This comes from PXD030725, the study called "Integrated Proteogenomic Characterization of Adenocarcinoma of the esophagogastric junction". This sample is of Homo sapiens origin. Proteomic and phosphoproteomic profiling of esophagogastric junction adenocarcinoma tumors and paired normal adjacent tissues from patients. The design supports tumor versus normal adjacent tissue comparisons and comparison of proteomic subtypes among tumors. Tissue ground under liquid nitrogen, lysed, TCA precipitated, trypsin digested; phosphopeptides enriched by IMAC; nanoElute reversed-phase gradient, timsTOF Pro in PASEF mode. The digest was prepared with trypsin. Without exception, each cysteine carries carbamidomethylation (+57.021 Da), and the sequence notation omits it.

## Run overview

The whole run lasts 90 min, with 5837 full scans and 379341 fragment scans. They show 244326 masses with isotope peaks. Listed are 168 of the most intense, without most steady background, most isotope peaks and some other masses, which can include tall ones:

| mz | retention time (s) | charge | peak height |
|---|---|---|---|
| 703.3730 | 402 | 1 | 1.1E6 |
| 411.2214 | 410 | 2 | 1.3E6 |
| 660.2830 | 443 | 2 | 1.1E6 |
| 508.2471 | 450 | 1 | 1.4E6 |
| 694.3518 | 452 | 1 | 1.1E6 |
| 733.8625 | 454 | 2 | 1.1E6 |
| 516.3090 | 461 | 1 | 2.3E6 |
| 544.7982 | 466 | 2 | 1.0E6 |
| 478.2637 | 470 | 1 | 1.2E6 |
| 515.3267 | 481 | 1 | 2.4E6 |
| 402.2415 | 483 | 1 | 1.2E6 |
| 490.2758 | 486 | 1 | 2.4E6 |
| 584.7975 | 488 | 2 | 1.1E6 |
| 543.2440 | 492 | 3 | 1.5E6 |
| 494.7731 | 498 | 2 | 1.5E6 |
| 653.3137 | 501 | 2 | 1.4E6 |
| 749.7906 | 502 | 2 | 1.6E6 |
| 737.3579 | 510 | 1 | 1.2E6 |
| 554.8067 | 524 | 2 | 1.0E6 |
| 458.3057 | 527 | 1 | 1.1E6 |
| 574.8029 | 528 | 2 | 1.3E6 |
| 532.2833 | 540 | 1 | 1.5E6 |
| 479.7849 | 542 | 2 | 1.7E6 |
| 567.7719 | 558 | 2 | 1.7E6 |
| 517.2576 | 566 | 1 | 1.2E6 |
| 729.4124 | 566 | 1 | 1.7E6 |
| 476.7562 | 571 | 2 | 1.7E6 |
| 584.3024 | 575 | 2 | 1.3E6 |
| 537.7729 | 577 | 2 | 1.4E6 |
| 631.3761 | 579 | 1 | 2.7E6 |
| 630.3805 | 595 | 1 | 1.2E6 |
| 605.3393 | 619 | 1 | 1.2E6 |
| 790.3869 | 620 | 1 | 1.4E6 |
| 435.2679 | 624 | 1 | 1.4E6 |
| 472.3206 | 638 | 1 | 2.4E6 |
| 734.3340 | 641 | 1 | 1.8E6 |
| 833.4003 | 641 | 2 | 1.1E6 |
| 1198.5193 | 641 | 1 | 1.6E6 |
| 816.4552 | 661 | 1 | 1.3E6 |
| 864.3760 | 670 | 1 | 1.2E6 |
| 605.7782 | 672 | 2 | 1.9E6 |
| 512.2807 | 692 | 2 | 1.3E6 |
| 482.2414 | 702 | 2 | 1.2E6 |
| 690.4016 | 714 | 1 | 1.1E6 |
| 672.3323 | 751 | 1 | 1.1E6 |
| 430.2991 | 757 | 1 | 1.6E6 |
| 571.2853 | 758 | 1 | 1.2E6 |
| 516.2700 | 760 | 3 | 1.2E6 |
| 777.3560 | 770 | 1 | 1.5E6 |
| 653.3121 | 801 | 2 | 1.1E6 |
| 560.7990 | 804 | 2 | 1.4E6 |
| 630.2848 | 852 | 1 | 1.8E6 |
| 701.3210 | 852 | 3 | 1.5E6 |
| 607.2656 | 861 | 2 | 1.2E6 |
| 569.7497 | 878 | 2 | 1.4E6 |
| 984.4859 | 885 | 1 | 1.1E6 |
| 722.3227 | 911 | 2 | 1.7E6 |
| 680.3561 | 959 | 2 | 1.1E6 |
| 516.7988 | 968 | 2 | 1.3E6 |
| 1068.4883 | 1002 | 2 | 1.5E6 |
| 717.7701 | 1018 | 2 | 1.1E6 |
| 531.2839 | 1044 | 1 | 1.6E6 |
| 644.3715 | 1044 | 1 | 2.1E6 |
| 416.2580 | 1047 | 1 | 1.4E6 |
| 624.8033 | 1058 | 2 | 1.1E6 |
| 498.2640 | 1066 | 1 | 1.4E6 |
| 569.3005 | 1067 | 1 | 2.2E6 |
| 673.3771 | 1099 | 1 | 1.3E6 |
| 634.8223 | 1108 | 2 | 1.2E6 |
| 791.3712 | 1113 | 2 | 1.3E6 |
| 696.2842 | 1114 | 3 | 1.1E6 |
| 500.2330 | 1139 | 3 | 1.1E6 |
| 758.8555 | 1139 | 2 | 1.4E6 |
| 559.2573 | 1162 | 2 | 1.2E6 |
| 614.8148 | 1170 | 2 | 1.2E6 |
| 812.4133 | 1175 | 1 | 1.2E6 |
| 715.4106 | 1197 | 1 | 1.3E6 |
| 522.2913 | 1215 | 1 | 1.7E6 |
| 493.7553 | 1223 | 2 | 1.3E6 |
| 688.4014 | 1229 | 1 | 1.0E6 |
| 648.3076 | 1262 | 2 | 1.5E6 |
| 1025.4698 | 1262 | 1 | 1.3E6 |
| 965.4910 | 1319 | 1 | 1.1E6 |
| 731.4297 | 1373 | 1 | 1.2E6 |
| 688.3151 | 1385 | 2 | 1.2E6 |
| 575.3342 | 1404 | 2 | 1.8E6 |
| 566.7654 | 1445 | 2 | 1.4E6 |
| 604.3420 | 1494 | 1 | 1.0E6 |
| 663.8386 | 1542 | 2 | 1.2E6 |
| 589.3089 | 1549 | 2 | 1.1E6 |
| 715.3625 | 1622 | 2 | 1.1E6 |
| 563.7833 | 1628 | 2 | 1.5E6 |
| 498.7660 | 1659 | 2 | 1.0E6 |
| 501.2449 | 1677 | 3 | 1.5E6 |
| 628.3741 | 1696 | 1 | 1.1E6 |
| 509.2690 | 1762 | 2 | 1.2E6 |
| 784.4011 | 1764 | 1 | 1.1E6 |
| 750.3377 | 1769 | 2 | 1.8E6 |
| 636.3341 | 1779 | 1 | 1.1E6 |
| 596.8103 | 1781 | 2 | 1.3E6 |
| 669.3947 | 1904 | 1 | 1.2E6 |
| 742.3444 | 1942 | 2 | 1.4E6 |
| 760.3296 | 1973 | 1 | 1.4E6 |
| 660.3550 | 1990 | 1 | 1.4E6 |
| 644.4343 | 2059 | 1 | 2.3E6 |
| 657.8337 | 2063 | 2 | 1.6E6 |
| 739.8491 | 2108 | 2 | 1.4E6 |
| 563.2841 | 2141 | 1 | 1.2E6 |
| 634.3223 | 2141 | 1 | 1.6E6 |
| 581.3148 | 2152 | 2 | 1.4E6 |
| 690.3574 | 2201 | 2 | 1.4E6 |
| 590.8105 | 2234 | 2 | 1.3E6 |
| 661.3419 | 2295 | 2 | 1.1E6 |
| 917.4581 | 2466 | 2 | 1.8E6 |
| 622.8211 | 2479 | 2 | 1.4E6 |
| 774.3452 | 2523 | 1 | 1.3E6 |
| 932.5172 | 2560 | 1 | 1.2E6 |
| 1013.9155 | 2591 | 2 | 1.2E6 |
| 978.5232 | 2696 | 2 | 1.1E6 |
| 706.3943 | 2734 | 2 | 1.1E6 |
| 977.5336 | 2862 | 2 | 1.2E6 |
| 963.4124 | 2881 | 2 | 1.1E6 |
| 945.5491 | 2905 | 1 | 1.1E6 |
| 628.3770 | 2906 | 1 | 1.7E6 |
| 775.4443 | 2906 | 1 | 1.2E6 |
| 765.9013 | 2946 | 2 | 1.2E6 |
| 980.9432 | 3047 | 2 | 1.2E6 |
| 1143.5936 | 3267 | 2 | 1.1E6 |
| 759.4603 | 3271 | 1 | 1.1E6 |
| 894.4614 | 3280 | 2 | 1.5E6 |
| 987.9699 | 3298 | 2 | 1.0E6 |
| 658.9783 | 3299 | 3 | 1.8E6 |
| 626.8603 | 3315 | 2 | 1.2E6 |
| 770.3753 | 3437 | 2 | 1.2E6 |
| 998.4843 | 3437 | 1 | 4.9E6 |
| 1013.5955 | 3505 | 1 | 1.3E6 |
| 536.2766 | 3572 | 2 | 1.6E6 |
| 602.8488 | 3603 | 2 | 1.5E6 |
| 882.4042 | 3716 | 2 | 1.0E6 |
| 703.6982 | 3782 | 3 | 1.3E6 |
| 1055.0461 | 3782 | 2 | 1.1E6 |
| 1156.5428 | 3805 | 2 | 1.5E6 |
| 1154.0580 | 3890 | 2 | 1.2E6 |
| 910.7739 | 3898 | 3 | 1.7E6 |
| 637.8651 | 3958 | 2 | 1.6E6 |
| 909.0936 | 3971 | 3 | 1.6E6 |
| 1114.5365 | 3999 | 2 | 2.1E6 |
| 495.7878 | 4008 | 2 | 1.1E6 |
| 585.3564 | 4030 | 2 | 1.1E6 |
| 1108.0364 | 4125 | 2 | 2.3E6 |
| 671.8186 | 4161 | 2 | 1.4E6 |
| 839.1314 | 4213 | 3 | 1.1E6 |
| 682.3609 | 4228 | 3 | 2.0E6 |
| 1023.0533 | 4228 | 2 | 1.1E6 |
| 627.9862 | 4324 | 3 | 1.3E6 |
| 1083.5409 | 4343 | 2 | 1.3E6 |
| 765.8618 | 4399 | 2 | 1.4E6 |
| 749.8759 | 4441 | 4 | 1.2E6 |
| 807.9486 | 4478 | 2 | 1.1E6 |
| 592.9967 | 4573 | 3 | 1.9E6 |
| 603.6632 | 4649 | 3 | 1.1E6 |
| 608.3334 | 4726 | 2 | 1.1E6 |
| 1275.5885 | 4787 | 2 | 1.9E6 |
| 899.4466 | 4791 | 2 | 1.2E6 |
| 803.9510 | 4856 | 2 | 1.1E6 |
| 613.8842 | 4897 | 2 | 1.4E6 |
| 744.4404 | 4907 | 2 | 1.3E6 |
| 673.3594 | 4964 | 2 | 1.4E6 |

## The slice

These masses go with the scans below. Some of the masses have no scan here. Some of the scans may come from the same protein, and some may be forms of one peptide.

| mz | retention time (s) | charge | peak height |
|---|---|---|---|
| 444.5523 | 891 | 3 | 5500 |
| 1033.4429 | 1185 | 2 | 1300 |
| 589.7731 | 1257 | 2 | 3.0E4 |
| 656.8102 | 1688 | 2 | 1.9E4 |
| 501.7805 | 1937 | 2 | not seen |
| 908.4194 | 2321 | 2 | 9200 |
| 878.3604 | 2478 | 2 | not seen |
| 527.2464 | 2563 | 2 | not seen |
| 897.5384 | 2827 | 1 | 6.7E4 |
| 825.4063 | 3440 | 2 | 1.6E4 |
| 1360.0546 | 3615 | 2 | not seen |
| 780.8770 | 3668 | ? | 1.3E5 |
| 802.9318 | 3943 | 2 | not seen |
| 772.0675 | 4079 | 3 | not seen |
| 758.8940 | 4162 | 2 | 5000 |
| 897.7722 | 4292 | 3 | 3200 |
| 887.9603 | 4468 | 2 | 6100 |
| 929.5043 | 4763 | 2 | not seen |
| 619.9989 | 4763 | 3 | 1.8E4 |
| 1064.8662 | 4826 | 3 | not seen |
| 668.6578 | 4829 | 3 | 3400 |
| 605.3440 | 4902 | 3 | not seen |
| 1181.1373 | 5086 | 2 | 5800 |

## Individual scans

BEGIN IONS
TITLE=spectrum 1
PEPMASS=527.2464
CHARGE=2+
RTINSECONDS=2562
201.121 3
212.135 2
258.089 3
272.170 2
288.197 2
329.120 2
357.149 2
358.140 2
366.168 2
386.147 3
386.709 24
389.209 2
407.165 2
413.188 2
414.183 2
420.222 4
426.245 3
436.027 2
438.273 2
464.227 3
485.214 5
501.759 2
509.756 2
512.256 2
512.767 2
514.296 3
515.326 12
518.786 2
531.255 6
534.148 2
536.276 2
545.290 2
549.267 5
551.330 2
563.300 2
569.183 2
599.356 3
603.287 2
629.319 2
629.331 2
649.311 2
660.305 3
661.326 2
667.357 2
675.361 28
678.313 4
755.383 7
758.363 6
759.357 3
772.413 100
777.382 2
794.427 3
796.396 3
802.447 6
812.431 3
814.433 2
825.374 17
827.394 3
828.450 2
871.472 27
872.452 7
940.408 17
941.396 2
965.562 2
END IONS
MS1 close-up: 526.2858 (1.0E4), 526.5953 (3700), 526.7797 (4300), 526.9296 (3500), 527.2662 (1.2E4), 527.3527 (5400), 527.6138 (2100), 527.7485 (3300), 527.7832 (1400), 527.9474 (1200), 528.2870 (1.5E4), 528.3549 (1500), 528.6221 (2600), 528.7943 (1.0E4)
Fragment matches: 420.222 = y3+ +CLK | 549.267 = y4+ +E | 678.313 = y5+ +E | 825.374 = y6+ +F | 413.188 = y6++ | 940.408 = y7+ +D | 531.255 = y4-H2O+ | 660.305 = y5-H2O+ | 201.121 = a2+
Call: LDFEECLK
Probability correct: 99%
Protein: Arf-GAP with coiled-coil, ANK repeat and PH domain-containing protein 1 (ACAP1, Q15027)

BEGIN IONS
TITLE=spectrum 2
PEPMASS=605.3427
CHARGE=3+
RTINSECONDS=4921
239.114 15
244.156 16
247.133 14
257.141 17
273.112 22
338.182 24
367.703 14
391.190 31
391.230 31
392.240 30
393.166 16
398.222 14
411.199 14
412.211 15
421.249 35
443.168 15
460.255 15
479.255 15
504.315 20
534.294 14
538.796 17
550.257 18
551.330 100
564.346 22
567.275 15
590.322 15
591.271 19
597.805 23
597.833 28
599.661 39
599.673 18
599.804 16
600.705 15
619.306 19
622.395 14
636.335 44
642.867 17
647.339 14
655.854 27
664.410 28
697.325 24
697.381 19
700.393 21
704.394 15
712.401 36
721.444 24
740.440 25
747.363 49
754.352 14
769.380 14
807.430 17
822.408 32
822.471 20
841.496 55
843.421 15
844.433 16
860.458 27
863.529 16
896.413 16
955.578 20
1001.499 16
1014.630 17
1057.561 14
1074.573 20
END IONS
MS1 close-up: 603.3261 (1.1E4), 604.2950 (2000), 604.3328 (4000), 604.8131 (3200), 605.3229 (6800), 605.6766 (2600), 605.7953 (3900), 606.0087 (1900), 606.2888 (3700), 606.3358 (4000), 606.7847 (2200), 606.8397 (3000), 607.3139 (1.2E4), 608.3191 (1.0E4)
Fragment matches: 391.230 = y3+ +PFK | 504.315 = y4+ +L | 740.440 = y6+ +HV | 841.496 = y7+ +T | 421.249 = y7++ | 391.190 = b3+ +KFD | 619.306 = b5+ +LD | 747.363 = b6+ +Q | 860.458 = b7+ +L | 1074.573 = b9+ +IT | 655.854 = b11++ +HV | 712.401 = b12++ +L | 843.421 = b7-NH3+ | 1057.561 = b9-NH3+ | 597.805 = b10-NH3++ | 647.339 = b11-NH3++ | 599.673 = prec-NH3+++ | 338.182 = internal THV
Call: KFDLDQLITHVLPFK
Probability correct: 99%
Protein: All-trans-retinol dehydrogenase [NAD(+)] ADH7 (ADH7, P40394)

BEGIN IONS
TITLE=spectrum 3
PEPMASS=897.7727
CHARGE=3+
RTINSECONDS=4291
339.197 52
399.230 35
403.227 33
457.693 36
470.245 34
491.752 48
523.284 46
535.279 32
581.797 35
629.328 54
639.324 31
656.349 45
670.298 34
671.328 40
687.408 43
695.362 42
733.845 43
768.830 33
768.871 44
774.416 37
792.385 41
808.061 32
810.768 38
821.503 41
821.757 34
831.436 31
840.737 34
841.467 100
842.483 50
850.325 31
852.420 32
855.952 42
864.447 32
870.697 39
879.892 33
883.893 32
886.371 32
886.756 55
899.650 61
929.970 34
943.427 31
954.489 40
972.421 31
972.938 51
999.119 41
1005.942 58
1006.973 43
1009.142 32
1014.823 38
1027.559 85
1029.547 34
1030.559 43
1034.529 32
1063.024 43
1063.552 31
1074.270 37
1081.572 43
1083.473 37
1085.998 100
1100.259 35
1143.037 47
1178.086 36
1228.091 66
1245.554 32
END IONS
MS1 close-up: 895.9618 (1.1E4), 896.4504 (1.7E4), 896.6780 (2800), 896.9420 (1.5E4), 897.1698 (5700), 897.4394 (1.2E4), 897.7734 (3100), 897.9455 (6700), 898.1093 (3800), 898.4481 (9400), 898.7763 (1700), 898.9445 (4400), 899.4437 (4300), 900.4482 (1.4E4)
Fragment matches: 1034.529 = y18++ | 1063.024 = y19++ +G | 1228.091 = y22++ +TTQ | 852.420 = b8+ | 733.845 = y13-NH3++
Call: HVTTQGVEENIQEVVGHITEGVCR
Probability correct: 55%
Alternative assignments: YVFCGWRNLICGRLVCTYPTR (5%)
Protein: Conserved oligomeric Golgi complex subunit 6 (COG6, Q9Y2V7), if the peptide is right

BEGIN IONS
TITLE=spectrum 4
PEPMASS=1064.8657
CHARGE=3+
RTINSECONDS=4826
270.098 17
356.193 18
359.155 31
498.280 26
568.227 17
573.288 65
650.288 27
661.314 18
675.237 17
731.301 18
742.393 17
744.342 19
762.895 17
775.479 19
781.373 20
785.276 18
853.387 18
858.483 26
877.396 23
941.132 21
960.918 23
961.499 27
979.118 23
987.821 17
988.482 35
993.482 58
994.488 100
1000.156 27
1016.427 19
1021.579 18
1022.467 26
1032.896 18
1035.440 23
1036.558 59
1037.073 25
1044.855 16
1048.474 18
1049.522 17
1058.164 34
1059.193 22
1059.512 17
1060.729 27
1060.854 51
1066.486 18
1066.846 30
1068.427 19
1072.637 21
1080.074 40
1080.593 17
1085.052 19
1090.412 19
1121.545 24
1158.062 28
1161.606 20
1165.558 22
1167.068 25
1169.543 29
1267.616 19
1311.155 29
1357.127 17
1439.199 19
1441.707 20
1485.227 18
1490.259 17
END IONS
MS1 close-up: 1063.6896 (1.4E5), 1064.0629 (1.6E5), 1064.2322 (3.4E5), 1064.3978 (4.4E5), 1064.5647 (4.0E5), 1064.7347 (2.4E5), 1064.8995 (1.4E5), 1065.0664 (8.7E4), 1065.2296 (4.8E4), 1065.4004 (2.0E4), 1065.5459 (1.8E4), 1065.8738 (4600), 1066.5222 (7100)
Fragment matches: 775.479 = y6+ | 1036.558 = y18++ | 1080.074 = y19++ +S | 1439.199 = y25++ | 993.482 = y26+++ +T | 573.288 = b5+ | 1016.427 = b9-H2O+ | 1059.193 = prec-NH3+++
Call: TLTQESCDVSPVLTQAMEALQDRPVLYK
Probability correct: 60%
Protein: Conserved oligomeric Golgi complex subunit 6 (COG6, Q9Y2V7), if the peptide is right

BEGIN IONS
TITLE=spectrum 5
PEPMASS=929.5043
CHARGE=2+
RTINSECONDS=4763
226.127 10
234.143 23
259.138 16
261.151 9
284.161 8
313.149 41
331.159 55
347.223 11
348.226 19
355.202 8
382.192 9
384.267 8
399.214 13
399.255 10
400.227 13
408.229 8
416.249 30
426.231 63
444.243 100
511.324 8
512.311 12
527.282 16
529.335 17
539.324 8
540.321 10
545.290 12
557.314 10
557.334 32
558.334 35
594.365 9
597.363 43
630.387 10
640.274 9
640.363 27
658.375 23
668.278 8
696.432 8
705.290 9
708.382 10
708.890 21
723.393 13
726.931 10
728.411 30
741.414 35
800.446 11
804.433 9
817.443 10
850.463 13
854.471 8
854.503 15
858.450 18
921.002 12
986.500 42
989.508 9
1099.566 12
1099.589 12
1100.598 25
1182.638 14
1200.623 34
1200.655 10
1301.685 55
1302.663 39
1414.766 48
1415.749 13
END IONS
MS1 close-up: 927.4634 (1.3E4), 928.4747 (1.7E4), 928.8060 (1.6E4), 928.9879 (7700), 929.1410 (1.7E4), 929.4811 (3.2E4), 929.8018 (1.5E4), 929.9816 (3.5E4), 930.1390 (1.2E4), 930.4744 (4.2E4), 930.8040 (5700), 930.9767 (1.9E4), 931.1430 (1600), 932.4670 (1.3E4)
Fragment matches: 234.143 = y2+ +SK | 347.223 = y3+ +L | 597.363 = y5+ +HL | 728.411 = y6+ +M | 986.500 = y8+ +EE | 1099.589 = y9+ +I | 1200.623 = y10+ +T | 1301.685 = y11+ +T | 1414.766 = y12+ +L | 850.463 = y15++ +TAL | 331.159 = b4+ | 444.243 = b5+ +L | 557.334 = b6+ +L | 658.375 = b7+ +T | 1182.638 = y10-H2O+ | 313.149 = b4-H2O+ | 426.231 = b5-H2O+ | 539.324 = b6-H2O+ | 640.363 = b7-H2O+ | 741.414 = b8-H2O+ | 854.503 = b9-H2O+ | 416.249 = a5+ | 529.335 = a6+ | 921.002 = prec-NH3++ | 382.192 = internal MHL
Call: SATALLTTIEEMHLLSK
Probability correct: 99%
Protein: Conserved oligomeric Golgi complex subunit 6 (COG6, Q9Y2V7)

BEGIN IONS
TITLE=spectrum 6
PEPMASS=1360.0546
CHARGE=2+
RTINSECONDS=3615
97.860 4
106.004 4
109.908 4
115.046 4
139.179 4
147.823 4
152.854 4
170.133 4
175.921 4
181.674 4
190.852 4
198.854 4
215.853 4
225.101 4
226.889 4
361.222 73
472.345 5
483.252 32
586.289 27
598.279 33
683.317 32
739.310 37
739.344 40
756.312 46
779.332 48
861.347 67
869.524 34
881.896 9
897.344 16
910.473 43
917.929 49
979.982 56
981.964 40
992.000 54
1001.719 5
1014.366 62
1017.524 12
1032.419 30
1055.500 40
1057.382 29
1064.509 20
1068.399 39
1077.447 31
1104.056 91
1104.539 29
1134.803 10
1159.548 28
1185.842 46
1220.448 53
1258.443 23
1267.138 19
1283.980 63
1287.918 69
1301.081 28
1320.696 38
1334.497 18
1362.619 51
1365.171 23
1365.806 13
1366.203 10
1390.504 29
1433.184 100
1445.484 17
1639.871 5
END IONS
Fragment matches: 897.344 = y7+ | 1057.382 = y8+ +C | 1258.443 = y10+ +SN | 1032.419 = b9+ | 683.317 = b6-H2O+
Call: EELESISEDVQAMSNCCQDMTSR
Probability correct: 60%
Protein: Conserved oligomeric Golgi complex subunit 6 (COG6, Q9Y2V7), if the peptide is right

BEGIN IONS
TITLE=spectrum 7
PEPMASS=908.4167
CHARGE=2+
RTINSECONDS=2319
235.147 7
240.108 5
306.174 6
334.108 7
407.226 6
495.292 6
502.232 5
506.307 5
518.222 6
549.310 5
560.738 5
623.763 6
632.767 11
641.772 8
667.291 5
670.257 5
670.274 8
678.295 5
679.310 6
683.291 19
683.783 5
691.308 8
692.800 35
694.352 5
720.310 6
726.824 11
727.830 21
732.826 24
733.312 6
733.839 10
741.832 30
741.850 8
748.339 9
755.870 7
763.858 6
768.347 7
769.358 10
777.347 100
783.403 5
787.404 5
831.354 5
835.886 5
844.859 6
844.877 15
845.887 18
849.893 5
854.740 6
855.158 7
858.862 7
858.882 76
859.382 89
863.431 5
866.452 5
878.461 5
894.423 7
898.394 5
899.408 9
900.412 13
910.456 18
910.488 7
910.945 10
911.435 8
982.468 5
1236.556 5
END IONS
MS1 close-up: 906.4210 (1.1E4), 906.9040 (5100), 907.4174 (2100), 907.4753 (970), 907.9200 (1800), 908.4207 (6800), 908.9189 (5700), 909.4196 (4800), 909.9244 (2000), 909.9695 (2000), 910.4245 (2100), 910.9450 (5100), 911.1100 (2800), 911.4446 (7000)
Fragment matches: no assignments
Call: unknown

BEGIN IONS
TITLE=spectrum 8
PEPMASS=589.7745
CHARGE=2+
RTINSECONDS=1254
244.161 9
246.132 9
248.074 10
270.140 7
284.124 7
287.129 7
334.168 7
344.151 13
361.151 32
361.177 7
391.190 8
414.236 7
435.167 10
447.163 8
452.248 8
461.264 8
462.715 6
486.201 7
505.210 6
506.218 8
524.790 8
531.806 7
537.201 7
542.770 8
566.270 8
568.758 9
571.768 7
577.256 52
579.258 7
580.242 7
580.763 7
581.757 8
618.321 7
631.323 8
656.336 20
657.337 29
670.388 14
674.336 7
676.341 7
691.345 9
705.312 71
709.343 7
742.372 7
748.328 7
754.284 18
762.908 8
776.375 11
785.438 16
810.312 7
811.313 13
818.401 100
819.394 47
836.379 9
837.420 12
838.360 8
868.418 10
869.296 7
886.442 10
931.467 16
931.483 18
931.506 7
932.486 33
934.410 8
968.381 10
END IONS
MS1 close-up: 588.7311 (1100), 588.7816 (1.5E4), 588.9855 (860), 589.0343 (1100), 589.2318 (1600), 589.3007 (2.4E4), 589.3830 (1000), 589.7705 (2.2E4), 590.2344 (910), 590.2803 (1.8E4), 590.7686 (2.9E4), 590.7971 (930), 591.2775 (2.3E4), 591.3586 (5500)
Fragment matches: 391.190 = y3+ +SER | 506.218 = y4+ +D | 577.256 = y5+ +A | 705.312 = y6+ +Q | 818.401 = y7+ +L | 931.483 = y8+ +L | 248.074 = b2+ +SC | 361.151 = b3+ +L | 344.151 = y6-H2O++ | 580.763 = prec-H2O++
Call: SCLLQADSER
Probability correct: 99%
Protein: Arf-GAP with coiled-coil, ANK repeat and PH domain-containing protein 1 (ACAP1, Q15027)

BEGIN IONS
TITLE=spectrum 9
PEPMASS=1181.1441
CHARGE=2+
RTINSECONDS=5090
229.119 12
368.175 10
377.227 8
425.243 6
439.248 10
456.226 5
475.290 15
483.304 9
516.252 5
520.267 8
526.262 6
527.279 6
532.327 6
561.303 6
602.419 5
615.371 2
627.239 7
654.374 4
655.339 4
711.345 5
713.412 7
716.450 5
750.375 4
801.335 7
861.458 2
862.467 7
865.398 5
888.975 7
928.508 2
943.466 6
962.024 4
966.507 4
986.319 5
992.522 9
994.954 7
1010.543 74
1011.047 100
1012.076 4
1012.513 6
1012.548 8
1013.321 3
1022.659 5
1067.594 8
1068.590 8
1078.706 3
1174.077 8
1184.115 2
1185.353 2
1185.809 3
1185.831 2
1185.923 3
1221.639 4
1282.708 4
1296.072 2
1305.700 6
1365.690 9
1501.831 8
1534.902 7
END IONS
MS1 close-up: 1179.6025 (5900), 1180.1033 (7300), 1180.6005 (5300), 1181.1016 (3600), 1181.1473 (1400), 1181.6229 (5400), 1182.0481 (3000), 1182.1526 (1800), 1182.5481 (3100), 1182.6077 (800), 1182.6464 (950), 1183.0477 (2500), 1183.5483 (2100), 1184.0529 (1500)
Fragment matches: 532.327 = y4+ | 962.024 = y18++ | 1010.543 = y19++ +P | 229.119 = b2+ +VE | 439.248 = b4+ +LP | 861.458 = b8+ | 1011.047 = y19++ iso1
Call: VELPPPDLGPSSALNQTLMLLR
Probability correct: 60%
Protein: Conserved oligomeric Golgi complex subunit 6 (COG6, Q9Y2V7), if the peptide is right

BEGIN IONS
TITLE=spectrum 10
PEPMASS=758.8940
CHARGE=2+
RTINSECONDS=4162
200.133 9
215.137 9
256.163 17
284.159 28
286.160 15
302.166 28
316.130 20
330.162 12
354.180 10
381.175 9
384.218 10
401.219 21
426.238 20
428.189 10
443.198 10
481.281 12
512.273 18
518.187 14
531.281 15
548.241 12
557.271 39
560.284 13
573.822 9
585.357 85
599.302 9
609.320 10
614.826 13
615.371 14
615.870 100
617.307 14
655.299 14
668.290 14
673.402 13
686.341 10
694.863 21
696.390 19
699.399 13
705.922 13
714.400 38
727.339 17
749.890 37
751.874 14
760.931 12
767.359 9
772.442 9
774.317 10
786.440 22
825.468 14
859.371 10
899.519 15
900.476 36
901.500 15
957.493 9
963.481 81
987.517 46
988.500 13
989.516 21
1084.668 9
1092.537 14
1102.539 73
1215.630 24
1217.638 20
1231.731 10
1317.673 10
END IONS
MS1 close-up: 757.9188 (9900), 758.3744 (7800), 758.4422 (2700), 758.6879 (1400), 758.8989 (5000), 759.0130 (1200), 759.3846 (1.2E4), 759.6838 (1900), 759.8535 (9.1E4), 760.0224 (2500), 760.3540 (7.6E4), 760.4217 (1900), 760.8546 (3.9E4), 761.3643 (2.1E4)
Fragment matches: 585.357 = y5+ | 714.400 = y6+ +E | 900.476 = y7+ +W | 987.517 = y8+ +S | 1102.539 = y9+ +D | 1215.630 = y10+ +L | 302.166 = b3+ +SLT | 617.307 = b6+ +LDS | 696.390 = y6-H2O+ | 284.159 = b3-H2O+ | 512.273 = b5-H2O+ | 599.302 = b6-H2O+ | 749.890 = prec-H2O++ | 330.162 = internal TLD | 518.187 = internal DSWE
Call: SLTLDSWEPELVK
Probability correct: 99%
Protein: Arf-GAP with coiled-coil, ANK repeat and PH domain-containing protein 1 (ACAP1, Q15027)

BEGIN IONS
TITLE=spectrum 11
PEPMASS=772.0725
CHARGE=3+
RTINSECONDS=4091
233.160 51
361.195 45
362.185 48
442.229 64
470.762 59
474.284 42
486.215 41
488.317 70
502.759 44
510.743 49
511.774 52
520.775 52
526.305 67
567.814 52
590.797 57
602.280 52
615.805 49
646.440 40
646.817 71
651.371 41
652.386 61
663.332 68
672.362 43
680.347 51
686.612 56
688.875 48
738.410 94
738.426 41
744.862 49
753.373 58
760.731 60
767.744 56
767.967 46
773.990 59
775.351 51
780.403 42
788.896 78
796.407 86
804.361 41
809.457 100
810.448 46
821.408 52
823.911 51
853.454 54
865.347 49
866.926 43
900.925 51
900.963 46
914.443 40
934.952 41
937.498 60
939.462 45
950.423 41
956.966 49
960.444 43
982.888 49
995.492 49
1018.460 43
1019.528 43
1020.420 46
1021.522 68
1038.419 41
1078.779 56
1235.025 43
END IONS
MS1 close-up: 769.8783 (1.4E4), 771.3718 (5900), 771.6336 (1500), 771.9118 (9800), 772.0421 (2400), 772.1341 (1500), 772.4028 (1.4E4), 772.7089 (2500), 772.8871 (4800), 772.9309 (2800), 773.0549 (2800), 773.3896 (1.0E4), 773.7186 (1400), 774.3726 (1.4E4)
Fragment matches: 488.317 = y4+ | 651.371 = y5+ +Y | 738.410 = y6+ +S | 809.457 = y7+ +A | 937.498 = y8+ +Q | 590.797 = y10++ +NE | 442.229 = b4+ | 1021.522 = b9+ | 567.814 = b10++ +I | 753.373 = b13++ +NEQ | 788.896 = b14++ +A | 361.195 = y6-NH3++ | 502.759 = b9-NH3++ | 680.347 = b12-H2O++ | 744.862 = b13-NH3++ | 780.403 = b14-NH3++ | 823.911 = b15-NH3++
Call: QIEAHLDTLINEQASYVLTR
Probability correct: 85%
Protein: Conserved oligomeric Golgi complex subunit 6 (COG6, Q9Y2V7)

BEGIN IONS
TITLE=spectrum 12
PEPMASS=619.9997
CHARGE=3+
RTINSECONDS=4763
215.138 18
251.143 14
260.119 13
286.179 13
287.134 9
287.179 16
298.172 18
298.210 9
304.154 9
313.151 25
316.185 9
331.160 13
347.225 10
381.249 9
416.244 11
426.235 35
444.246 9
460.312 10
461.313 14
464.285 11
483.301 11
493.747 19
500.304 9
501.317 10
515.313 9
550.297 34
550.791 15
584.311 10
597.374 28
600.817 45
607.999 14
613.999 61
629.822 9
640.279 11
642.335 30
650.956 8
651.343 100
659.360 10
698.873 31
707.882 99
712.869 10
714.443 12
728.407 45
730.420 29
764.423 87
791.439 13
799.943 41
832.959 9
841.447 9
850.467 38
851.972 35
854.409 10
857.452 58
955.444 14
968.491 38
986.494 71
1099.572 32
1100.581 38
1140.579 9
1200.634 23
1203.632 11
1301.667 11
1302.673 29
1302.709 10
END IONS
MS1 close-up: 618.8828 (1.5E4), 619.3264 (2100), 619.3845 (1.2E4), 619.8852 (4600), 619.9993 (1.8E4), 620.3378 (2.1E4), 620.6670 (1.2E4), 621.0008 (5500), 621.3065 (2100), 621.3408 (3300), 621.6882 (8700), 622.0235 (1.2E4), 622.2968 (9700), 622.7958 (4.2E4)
The same neutral mass as scan 5, in a different charge state and at about the same time. Shared peaks include scan 5's y3+, y5+, y6+, y8+, y9+, y10+, y11+ and y15++.
Fragment matches: 347.225 = y3+ +LSK | 460.312 = y4+ +L | 597.374 = y5+ +H | 728.407 = y6+ +M | 857.452 = y7+ +E | 986.494 = y8+ +E | 493.747 = y8++ | 1099.572 = y9+ +I | 550.297 = y9++ | 1200.634 = y10+ +T | 600.817 = y10++ | 1301.667 = y11+ +T | 651.343 = y11++ | 707.882 = y12++ +L | 764.423 = y13++ +L | 799.943 = y14++ +A | 850.467 = y15++ +T | 260.119 = b3+ +SAT | 331.160 = b4+ +A | 444.246 = b5+ +L | 968.491 = y8-H2O+ | 642.335 = y11-H2O++ | 698.873 = y12-H2O++ | 791.439 = y14-NH3++ | 841.447 = y15-H2O++ | 313.151 = b4-H2O+ | 426.235 = b5-H2O+ | 613.999 = prec-H2O+++ | 215.138 = internal LT | 298.210 = internal ALL | 316.185 = internal LTT | 1100.581 = y9+ iso1
Call: SATALLTTIEEMHLLSK
Probability correct: 99%
Protein: Conserved oligomeric Golgi complex subunit 6 (COG6, Q9Y2V7)

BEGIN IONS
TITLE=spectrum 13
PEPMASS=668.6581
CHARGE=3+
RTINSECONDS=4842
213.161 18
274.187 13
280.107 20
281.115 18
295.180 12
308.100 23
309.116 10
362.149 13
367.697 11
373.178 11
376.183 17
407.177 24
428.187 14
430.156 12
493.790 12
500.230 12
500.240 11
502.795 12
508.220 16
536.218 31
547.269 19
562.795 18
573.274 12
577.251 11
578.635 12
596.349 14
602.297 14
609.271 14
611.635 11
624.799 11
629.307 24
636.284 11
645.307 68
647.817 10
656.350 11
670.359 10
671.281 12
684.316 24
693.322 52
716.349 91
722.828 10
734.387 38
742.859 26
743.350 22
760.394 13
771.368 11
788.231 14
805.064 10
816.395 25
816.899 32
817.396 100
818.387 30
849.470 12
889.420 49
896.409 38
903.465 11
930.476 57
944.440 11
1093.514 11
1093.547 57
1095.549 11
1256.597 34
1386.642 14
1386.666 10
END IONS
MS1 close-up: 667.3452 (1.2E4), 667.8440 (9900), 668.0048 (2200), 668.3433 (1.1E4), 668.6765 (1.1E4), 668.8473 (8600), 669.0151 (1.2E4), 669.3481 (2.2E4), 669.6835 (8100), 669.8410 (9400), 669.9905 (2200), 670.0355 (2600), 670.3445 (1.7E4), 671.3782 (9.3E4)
Fragment matches: 645.307 = y5+ | 716.349 = y6+ +A | 817.396 = y7+ +T | 930.476 = y8+ +L | 1093.547 = y9+ +Y | 547.269 = y9++ | 1256.597 = y10+ +Y | 693.322 = y11++ +E | 742.859 = y12++ +V | 816.395 = y13++ +F | 896.409 = y14++ +C | 213.161 = b2+ +VI | 684.316 = y11-H2O++ | 944.440 = y15-NH3++ | 376.183 = internal FVE | 407.177 = internal CFV | 536.218 = internal CFVE | 816.899 = y13++ iso1
Call: VICFVEYYLTAFHEGR
Probability correct: 99%
Protein: Oxysterol-binding protein-related protein 10 (OSBPL10, Q9BXB5)

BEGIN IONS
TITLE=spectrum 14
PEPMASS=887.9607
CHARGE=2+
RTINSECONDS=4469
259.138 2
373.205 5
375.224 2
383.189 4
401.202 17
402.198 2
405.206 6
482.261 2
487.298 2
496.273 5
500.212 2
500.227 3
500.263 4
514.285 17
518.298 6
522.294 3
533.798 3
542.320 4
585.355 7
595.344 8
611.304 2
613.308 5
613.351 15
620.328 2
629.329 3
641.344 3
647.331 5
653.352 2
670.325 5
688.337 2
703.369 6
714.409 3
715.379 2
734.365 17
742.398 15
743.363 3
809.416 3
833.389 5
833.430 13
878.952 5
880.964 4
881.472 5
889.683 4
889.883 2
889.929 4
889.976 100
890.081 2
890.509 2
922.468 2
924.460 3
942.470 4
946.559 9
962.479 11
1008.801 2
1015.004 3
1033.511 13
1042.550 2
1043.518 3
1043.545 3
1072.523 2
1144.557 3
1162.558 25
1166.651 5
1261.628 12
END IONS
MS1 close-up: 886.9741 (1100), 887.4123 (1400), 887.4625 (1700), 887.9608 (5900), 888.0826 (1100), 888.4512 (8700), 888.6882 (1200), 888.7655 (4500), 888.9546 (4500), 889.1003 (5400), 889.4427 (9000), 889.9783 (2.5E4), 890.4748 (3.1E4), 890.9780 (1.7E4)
Fragment matches: 405.206 = y3+ +ETR | 518.298 = y4+ +L | 647.331 = y5+ +E | 734.365 = y6+ +S | 833.430 = y7+ +V | 962.479 = y8+ +E | 1033.511 = y9+ +A | 1162.558 = y10+ +E | 1261.628 = y11+ +V | 401.202 = b4+ | 514.285 = b5+ +L | 613.351 = b6+ +V | 742.398 = b7+ +E | 942.470 = b9+ +AE | 259.138 = y2-NH3+ | 629.329 = y5-H2O+ | 1144.557 = y10-H2O+ | 743.363 = y13-H2O++ | 383.189 = b4-H2O+ | 496.273 = b5-H2O+ | 595.344 = b6-H2O+ | 924.460 = b9-H2O+ | 373.205 = a4+ | 585.355 = a6+ | 878.952 = prec-H2O++
Call: ASIELVEAEVSELETR
Probability correct: 99%
Protein: Arf-GAP with coiled-coil, ANK repeat and PH domain-containing protein 1 (ACAP1, Q15027)

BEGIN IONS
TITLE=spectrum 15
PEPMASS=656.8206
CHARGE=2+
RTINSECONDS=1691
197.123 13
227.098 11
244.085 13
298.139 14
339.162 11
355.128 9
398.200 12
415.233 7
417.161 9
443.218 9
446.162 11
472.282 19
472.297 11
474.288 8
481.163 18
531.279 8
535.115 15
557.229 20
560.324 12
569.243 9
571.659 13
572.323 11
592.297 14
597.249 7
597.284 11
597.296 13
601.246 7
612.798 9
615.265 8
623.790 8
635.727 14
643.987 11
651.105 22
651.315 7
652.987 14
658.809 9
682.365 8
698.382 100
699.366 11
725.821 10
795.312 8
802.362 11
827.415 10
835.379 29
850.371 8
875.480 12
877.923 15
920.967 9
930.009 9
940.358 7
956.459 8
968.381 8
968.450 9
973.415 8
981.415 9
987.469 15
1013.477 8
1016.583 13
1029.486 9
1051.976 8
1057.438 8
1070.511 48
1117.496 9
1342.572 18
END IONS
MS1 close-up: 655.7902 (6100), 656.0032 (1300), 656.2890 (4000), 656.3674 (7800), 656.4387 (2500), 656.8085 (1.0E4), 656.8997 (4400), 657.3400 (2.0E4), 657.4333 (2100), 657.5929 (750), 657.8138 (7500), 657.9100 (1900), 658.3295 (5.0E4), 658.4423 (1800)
Fragment matches: 472.282 = y4+ | 698.382 = y6+ +PE | 827.415 = y7+ +E | 956.459 = y8+ +E | 1013.477 = y9+ +G | 1070.511 = y10+ +G | 592.297 = y11++ +L | 615.265 = b6+ | 339.162 = b4-H2O+ | 597.249 = b6-H2O+
Call: ELGGEEPEPSLR
Probability correct: 99%
Protein: Arf-GAP with coiled-coil, ANK repeat and PH domain-containing protein 1 (ACAP1, Q15027)

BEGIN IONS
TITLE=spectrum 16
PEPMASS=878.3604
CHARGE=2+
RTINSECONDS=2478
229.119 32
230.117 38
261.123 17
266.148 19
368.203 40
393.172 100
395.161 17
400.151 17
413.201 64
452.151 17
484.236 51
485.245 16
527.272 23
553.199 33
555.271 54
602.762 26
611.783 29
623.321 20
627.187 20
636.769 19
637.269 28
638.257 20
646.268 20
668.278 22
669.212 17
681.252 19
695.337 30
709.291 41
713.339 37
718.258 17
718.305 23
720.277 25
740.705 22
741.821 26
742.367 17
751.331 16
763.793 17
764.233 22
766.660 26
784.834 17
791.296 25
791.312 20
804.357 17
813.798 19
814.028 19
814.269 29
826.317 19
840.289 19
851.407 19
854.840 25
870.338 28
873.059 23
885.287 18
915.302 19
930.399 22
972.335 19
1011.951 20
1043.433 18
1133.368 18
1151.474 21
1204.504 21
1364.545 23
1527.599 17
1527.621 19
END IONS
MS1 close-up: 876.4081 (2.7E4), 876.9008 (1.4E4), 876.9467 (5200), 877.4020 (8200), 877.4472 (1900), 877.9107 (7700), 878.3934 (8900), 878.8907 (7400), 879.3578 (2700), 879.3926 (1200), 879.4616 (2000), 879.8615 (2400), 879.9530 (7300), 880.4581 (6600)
Fragment matches: 393.172 = y3+ +YPN | 553.199 = y4+ +C | 826.317 = y6+ +CL | 413.201 = b4+ | 484.236 = b5+ +A | 555.271 = b6+ +A | 713.339 = b8+ +GT | 930.399 = b10+ +GC | 266.148 = b3-H2O+ | 695.337 = b8-H2O+
Call: PSVEAAGTGCCLCYPN
Probability correct: 99%
Protein: Tetraspanin-15 (TSPAN15, O95858)

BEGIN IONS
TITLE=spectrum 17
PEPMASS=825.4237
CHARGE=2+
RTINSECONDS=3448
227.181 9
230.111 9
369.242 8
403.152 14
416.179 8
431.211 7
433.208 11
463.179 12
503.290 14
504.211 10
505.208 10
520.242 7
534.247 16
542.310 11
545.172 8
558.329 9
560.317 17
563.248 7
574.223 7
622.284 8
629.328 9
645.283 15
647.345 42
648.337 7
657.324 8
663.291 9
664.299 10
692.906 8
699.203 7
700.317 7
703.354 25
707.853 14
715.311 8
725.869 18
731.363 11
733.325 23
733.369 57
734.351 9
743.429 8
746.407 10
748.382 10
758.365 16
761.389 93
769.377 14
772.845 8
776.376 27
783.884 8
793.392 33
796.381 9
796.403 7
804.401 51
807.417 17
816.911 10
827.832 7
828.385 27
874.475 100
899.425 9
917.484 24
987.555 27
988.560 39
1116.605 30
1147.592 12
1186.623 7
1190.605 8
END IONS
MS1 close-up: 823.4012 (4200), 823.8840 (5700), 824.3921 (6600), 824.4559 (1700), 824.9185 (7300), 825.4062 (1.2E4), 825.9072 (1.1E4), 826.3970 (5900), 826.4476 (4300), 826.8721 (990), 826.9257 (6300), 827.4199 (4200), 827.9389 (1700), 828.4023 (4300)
Fragment matches: 503.290 = y4+ | 560.317 = y5+ +G | 647.345 = y6+ +S | 761.389 = y7+ +N | 874.475 = y8+ +L | 987.555 = y9+ +L | 1116.605 = y10+ +E | 534.247 = b5+ | 663.291 = b6+ +E | 776.376 = b7+ +L | 542.310 = y5-H2O+ | 629.328 = y6-H2O+ | 645.283 = b6-H2O+ | 758.365 = b7-H2O+ | 748.382 = a7+ | 816.911 = prec-NH3++ | 463.179 = internal EGFE
Call: ISEGFELLNSGQSIR
Probability correct: 99%
Protein: All-trans-retinol dehydrogenase [NAD(+)] ADH7 (ADH7, P40394)

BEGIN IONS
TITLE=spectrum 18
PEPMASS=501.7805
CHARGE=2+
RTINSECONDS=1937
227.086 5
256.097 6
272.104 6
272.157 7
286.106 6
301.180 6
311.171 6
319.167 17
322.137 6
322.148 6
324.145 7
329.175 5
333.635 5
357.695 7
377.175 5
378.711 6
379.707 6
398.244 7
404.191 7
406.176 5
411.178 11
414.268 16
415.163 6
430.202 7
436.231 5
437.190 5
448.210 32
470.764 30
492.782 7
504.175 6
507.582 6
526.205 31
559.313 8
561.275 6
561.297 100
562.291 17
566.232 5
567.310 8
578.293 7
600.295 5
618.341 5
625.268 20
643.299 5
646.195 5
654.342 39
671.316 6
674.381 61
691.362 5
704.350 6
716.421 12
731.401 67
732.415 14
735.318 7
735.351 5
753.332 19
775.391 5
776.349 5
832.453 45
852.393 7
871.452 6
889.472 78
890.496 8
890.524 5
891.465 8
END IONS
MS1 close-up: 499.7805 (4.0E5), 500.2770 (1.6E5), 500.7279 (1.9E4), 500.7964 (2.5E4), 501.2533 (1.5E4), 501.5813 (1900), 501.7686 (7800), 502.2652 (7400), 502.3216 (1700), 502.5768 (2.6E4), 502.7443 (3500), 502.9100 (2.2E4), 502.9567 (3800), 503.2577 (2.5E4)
Fragment matches: 319.167 = y3+ +SGR | 448.210 = y4+ +E | 561.297 = y5+ +L | 674.381 = y6+ +L | 731.401 = y7+ +G | 832.453 = y8+ +T | 889.472 = y9+ +G | 272.157 = b3+ +LGT | 430.202 = y4-H2O+ | 357.695 = y7-NH3++ | 871.452 = y9-H2O+ | 436.231 = y9-H2O++ | 311.171 = b4-H2O+ | 492.782 = prec-H2O++
Call: LGTGLLESGR
Probability correct: 99%
Protein: Arf-GAP with coiled-coil, ANK repeat and PH domain-containing protein 1 (ACAP1, Q15027)

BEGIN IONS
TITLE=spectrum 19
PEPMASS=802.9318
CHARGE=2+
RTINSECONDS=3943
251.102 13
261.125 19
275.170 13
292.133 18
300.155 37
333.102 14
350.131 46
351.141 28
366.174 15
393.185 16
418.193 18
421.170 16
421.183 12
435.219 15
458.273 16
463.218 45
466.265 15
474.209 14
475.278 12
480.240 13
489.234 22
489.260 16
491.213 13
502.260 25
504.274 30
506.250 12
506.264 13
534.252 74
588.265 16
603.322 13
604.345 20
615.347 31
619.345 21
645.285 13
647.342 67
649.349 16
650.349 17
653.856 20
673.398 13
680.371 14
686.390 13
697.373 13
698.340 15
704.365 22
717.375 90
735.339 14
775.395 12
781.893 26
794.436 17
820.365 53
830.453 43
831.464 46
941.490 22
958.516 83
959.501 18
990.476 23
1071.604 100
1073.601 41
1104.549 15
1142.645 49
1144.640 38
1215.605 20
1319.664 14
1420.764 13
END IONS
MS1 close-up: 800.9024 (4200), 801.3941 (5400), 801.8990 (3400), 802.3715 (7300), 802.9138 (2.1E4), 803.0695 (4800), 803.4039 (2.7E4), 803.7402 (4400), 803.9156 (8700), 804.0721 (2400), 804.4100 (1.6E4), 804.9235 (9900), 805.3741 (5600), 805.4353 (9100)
Fragment matches: 504.274 = y4+ | 717.375 = y6+ +NV | 830.453 = y7+ +I | 958.516 = y8+ +Q | 1071.604 = y9+ +L | 1142.645 = y10+ +A | 300.155 = b3+ +ALD | 463.218 = b4+ +Y | 534.252 = b5+ +A | 647.342 = b6+ +L | 775.395 = b7+ +Q | 941.490 = y8-NH3+ | 506.264 = a5+ | 619.345 = a6+ | 831.464 = y7+ iso1
Call: ALDYALQINVIEDK
Probability correct: 99%
Protein: Arf-GAP with coiled-coil, ANK repeat and PH domain-containing protein 1 (ACAP1, Q15027)

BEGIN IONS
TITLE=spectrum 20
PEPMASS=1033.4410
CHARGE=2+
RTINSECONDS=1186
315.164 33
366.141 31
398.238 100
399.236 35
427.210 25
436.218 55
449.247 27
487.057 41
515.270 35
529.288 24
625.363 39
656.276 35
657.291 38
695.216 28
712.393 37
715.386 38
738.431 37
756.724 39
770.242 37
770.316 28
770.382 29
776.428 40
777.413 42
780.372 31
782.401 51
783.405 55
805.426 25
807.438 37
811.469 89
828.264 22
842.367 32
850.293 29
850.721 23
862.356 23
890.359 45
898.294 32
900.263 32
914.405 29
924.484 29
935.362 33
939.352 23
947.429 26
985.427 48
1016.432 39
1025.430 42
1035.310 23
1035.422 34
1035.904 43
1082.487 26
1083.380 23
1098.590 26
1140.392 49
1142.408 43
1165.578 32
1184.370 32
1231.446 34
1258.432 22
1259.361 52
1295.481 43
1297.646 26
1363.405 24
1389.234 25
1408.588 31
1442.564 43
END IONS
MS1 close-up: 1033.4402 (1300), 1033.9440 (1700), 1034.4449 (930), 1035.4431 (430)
Fragment matches: 770.242 = y5+ | 898.294 = y6+ +Q | 1083.380 = y8+ +NA | 1140.392 = y9+ +G | 398.238 = b4+ | 625.363 = b6+ +VQ | 712.393 = b7+ +S | 811.469 = b8+ +V | 890.359 = y15-NH3++
Call: VVAQVQSVDGNAQCCDCR
Probability correct: 85%
Protein: Arf-GAP with coiled-coil, ANK repeat and PH domain-containing protein 1 (ACAP1, Q15027)

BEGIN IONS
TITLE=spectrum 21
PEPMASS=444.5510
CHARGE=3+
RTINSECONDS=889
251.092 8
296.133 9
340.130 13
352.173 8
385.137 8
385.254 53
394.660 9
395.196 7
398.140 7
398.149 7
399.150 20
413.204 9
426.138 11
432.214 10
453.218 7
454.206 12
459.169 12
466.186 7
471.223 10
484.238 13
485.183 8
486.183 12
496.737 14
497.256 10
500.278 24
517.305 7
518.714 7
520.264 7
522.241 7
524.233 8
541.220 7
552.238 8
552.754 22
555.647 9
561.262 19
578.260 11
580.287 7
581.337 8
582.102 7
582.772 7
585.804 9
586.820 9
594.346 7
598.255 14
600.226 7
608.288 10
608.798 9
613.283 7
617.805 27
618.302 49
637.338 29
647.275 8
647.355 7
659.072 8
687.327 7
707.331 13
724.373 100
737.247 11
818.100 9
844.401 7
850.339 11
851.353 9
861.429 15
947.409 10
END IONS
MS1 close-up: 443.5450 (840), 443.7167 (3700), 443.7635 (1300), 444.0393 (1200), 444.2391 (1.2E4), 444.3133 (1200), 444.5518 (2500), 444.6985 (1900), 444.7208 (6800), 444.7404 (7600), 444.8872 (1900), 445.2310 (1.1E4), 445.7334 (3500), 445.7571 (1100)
Fragment matches: 385.254 = y3+ +PLR | 500.278 = y4+ +D | 637.338 = y5+ +H | 724.373 = y6+ +S | 861.429 = y7+ +H | 496.737 = y8++ +M | 561.262 = y9++ +E | 617.805 = y10++ +I | 471.223 = b4+ | 608.288 = b5+ +H | 947.409 = b8+ +SHD | 844.401 = y7-NH3+ | 552.754 = y9-NH3++ | 608.798 = y10-H2O++ | 453.218 = b4-H2O+ | 580.287 = a5+ | 398.149 = internal EMH | 485.183 = internal EMHS
Call: PIEMHSHDPLR
Probability correct: 99%
Protein: Conserved oligomeric Golgi complex subunit 6 (COG6, Q9Y2V7)

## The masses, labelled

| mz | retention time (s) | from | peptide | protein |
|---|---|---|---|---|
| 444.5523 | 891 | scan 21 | PIEMHSHDPLR | COG6 |
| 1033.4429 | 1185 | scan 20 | VVAQVQSVDGNAQCCDCR | ACAP1 |
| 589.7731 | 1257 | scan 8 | SCLLQADSER | ACAP1 |
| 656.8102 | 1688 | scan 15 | ELGGEEPEPSLR | ACAP1 |
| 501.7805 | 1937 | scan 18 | LGTGLLESGR | ACAP1 |
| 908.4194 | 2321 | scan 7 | not assigned | - |
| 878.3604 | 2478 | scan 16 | PSVEAAGTGCCLCYPN | TSPAN15 |
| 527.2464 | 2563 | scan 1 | LDFEECLK | ACAP1 |
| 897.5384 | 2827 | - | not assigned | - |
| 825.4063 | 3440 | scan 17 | ISEGFELLNSGQSIR | ADH7 |
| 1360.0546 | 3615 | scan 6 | EELESISEDVQAMSNCCQDMTSR (uncertain) | COG6, if the peptide is right |
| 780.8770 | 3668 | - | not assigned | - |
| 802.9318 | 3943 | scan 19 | ALDYALQINVIEDK | ACAP1 |
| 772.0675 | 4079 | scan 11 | QIEAHLDTLINEQASYVLTR | COG6 |
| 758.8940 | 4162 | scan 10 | SLTLDSWEPELVK | ACAP1 |
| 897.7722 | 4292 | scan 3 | HVTTQGVEENIQEVVGHITEGVCR (uncertain) | COG6, if the peptide is right |
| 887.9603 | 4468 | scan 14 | ASIELVEAEVSELETR | ACAP1 |
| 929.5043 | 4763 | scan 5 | SATALLTTIEEMHLLSK | COG6 |
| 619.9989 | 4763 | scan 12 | SATALLTTIEEMHLLSK | COG6 |
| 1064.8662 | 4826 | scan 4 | TLTQESCDVSPVLTQAMEALQDRPVLYK (uncertain) | COG6, if the peptide is right |
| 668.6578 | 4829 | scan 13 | VICFVEYYLTAFHEGR | OSBPL10 |
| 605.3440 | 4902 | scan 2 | KFDLDQLITHVLPFK | ADH7 |
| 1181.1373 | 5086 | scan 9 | VELPPPDLGPSSALNQTLMLLR (uncertain) | COG6, if the peptide is right |

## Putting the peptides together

- Scans 1, 8, 10, 14, 15, 18, 19 and 20: 8 peptides of Arf-GAP with coiled-coil, ANK repeat and PH domain-containing protein 1 (ACAP1, Q15027). These scans cover residues 5-12, 19-34, 41-50, 170-183, 249-260, 337-346, 407-424 and 459-471 of its 740 residues.
- Scans 2 and 17: 2 peptides of All-trans-retinol dehydrogenase [NAD(+)] ADH7 (ADH7, P40394). These scans cover residues 351-365 and 367-381 of its 386 residues.
- Scans 5, 11, 12 and 21: 3 peptides of Conserved oligomeric Golgi complex subunit 6 (COG6, Q9Y2V7). These scans cover residues 296-306, 395-411 and 528-547 of its 657 residues. Scans 3, 4, 6 and 9 may belong here too.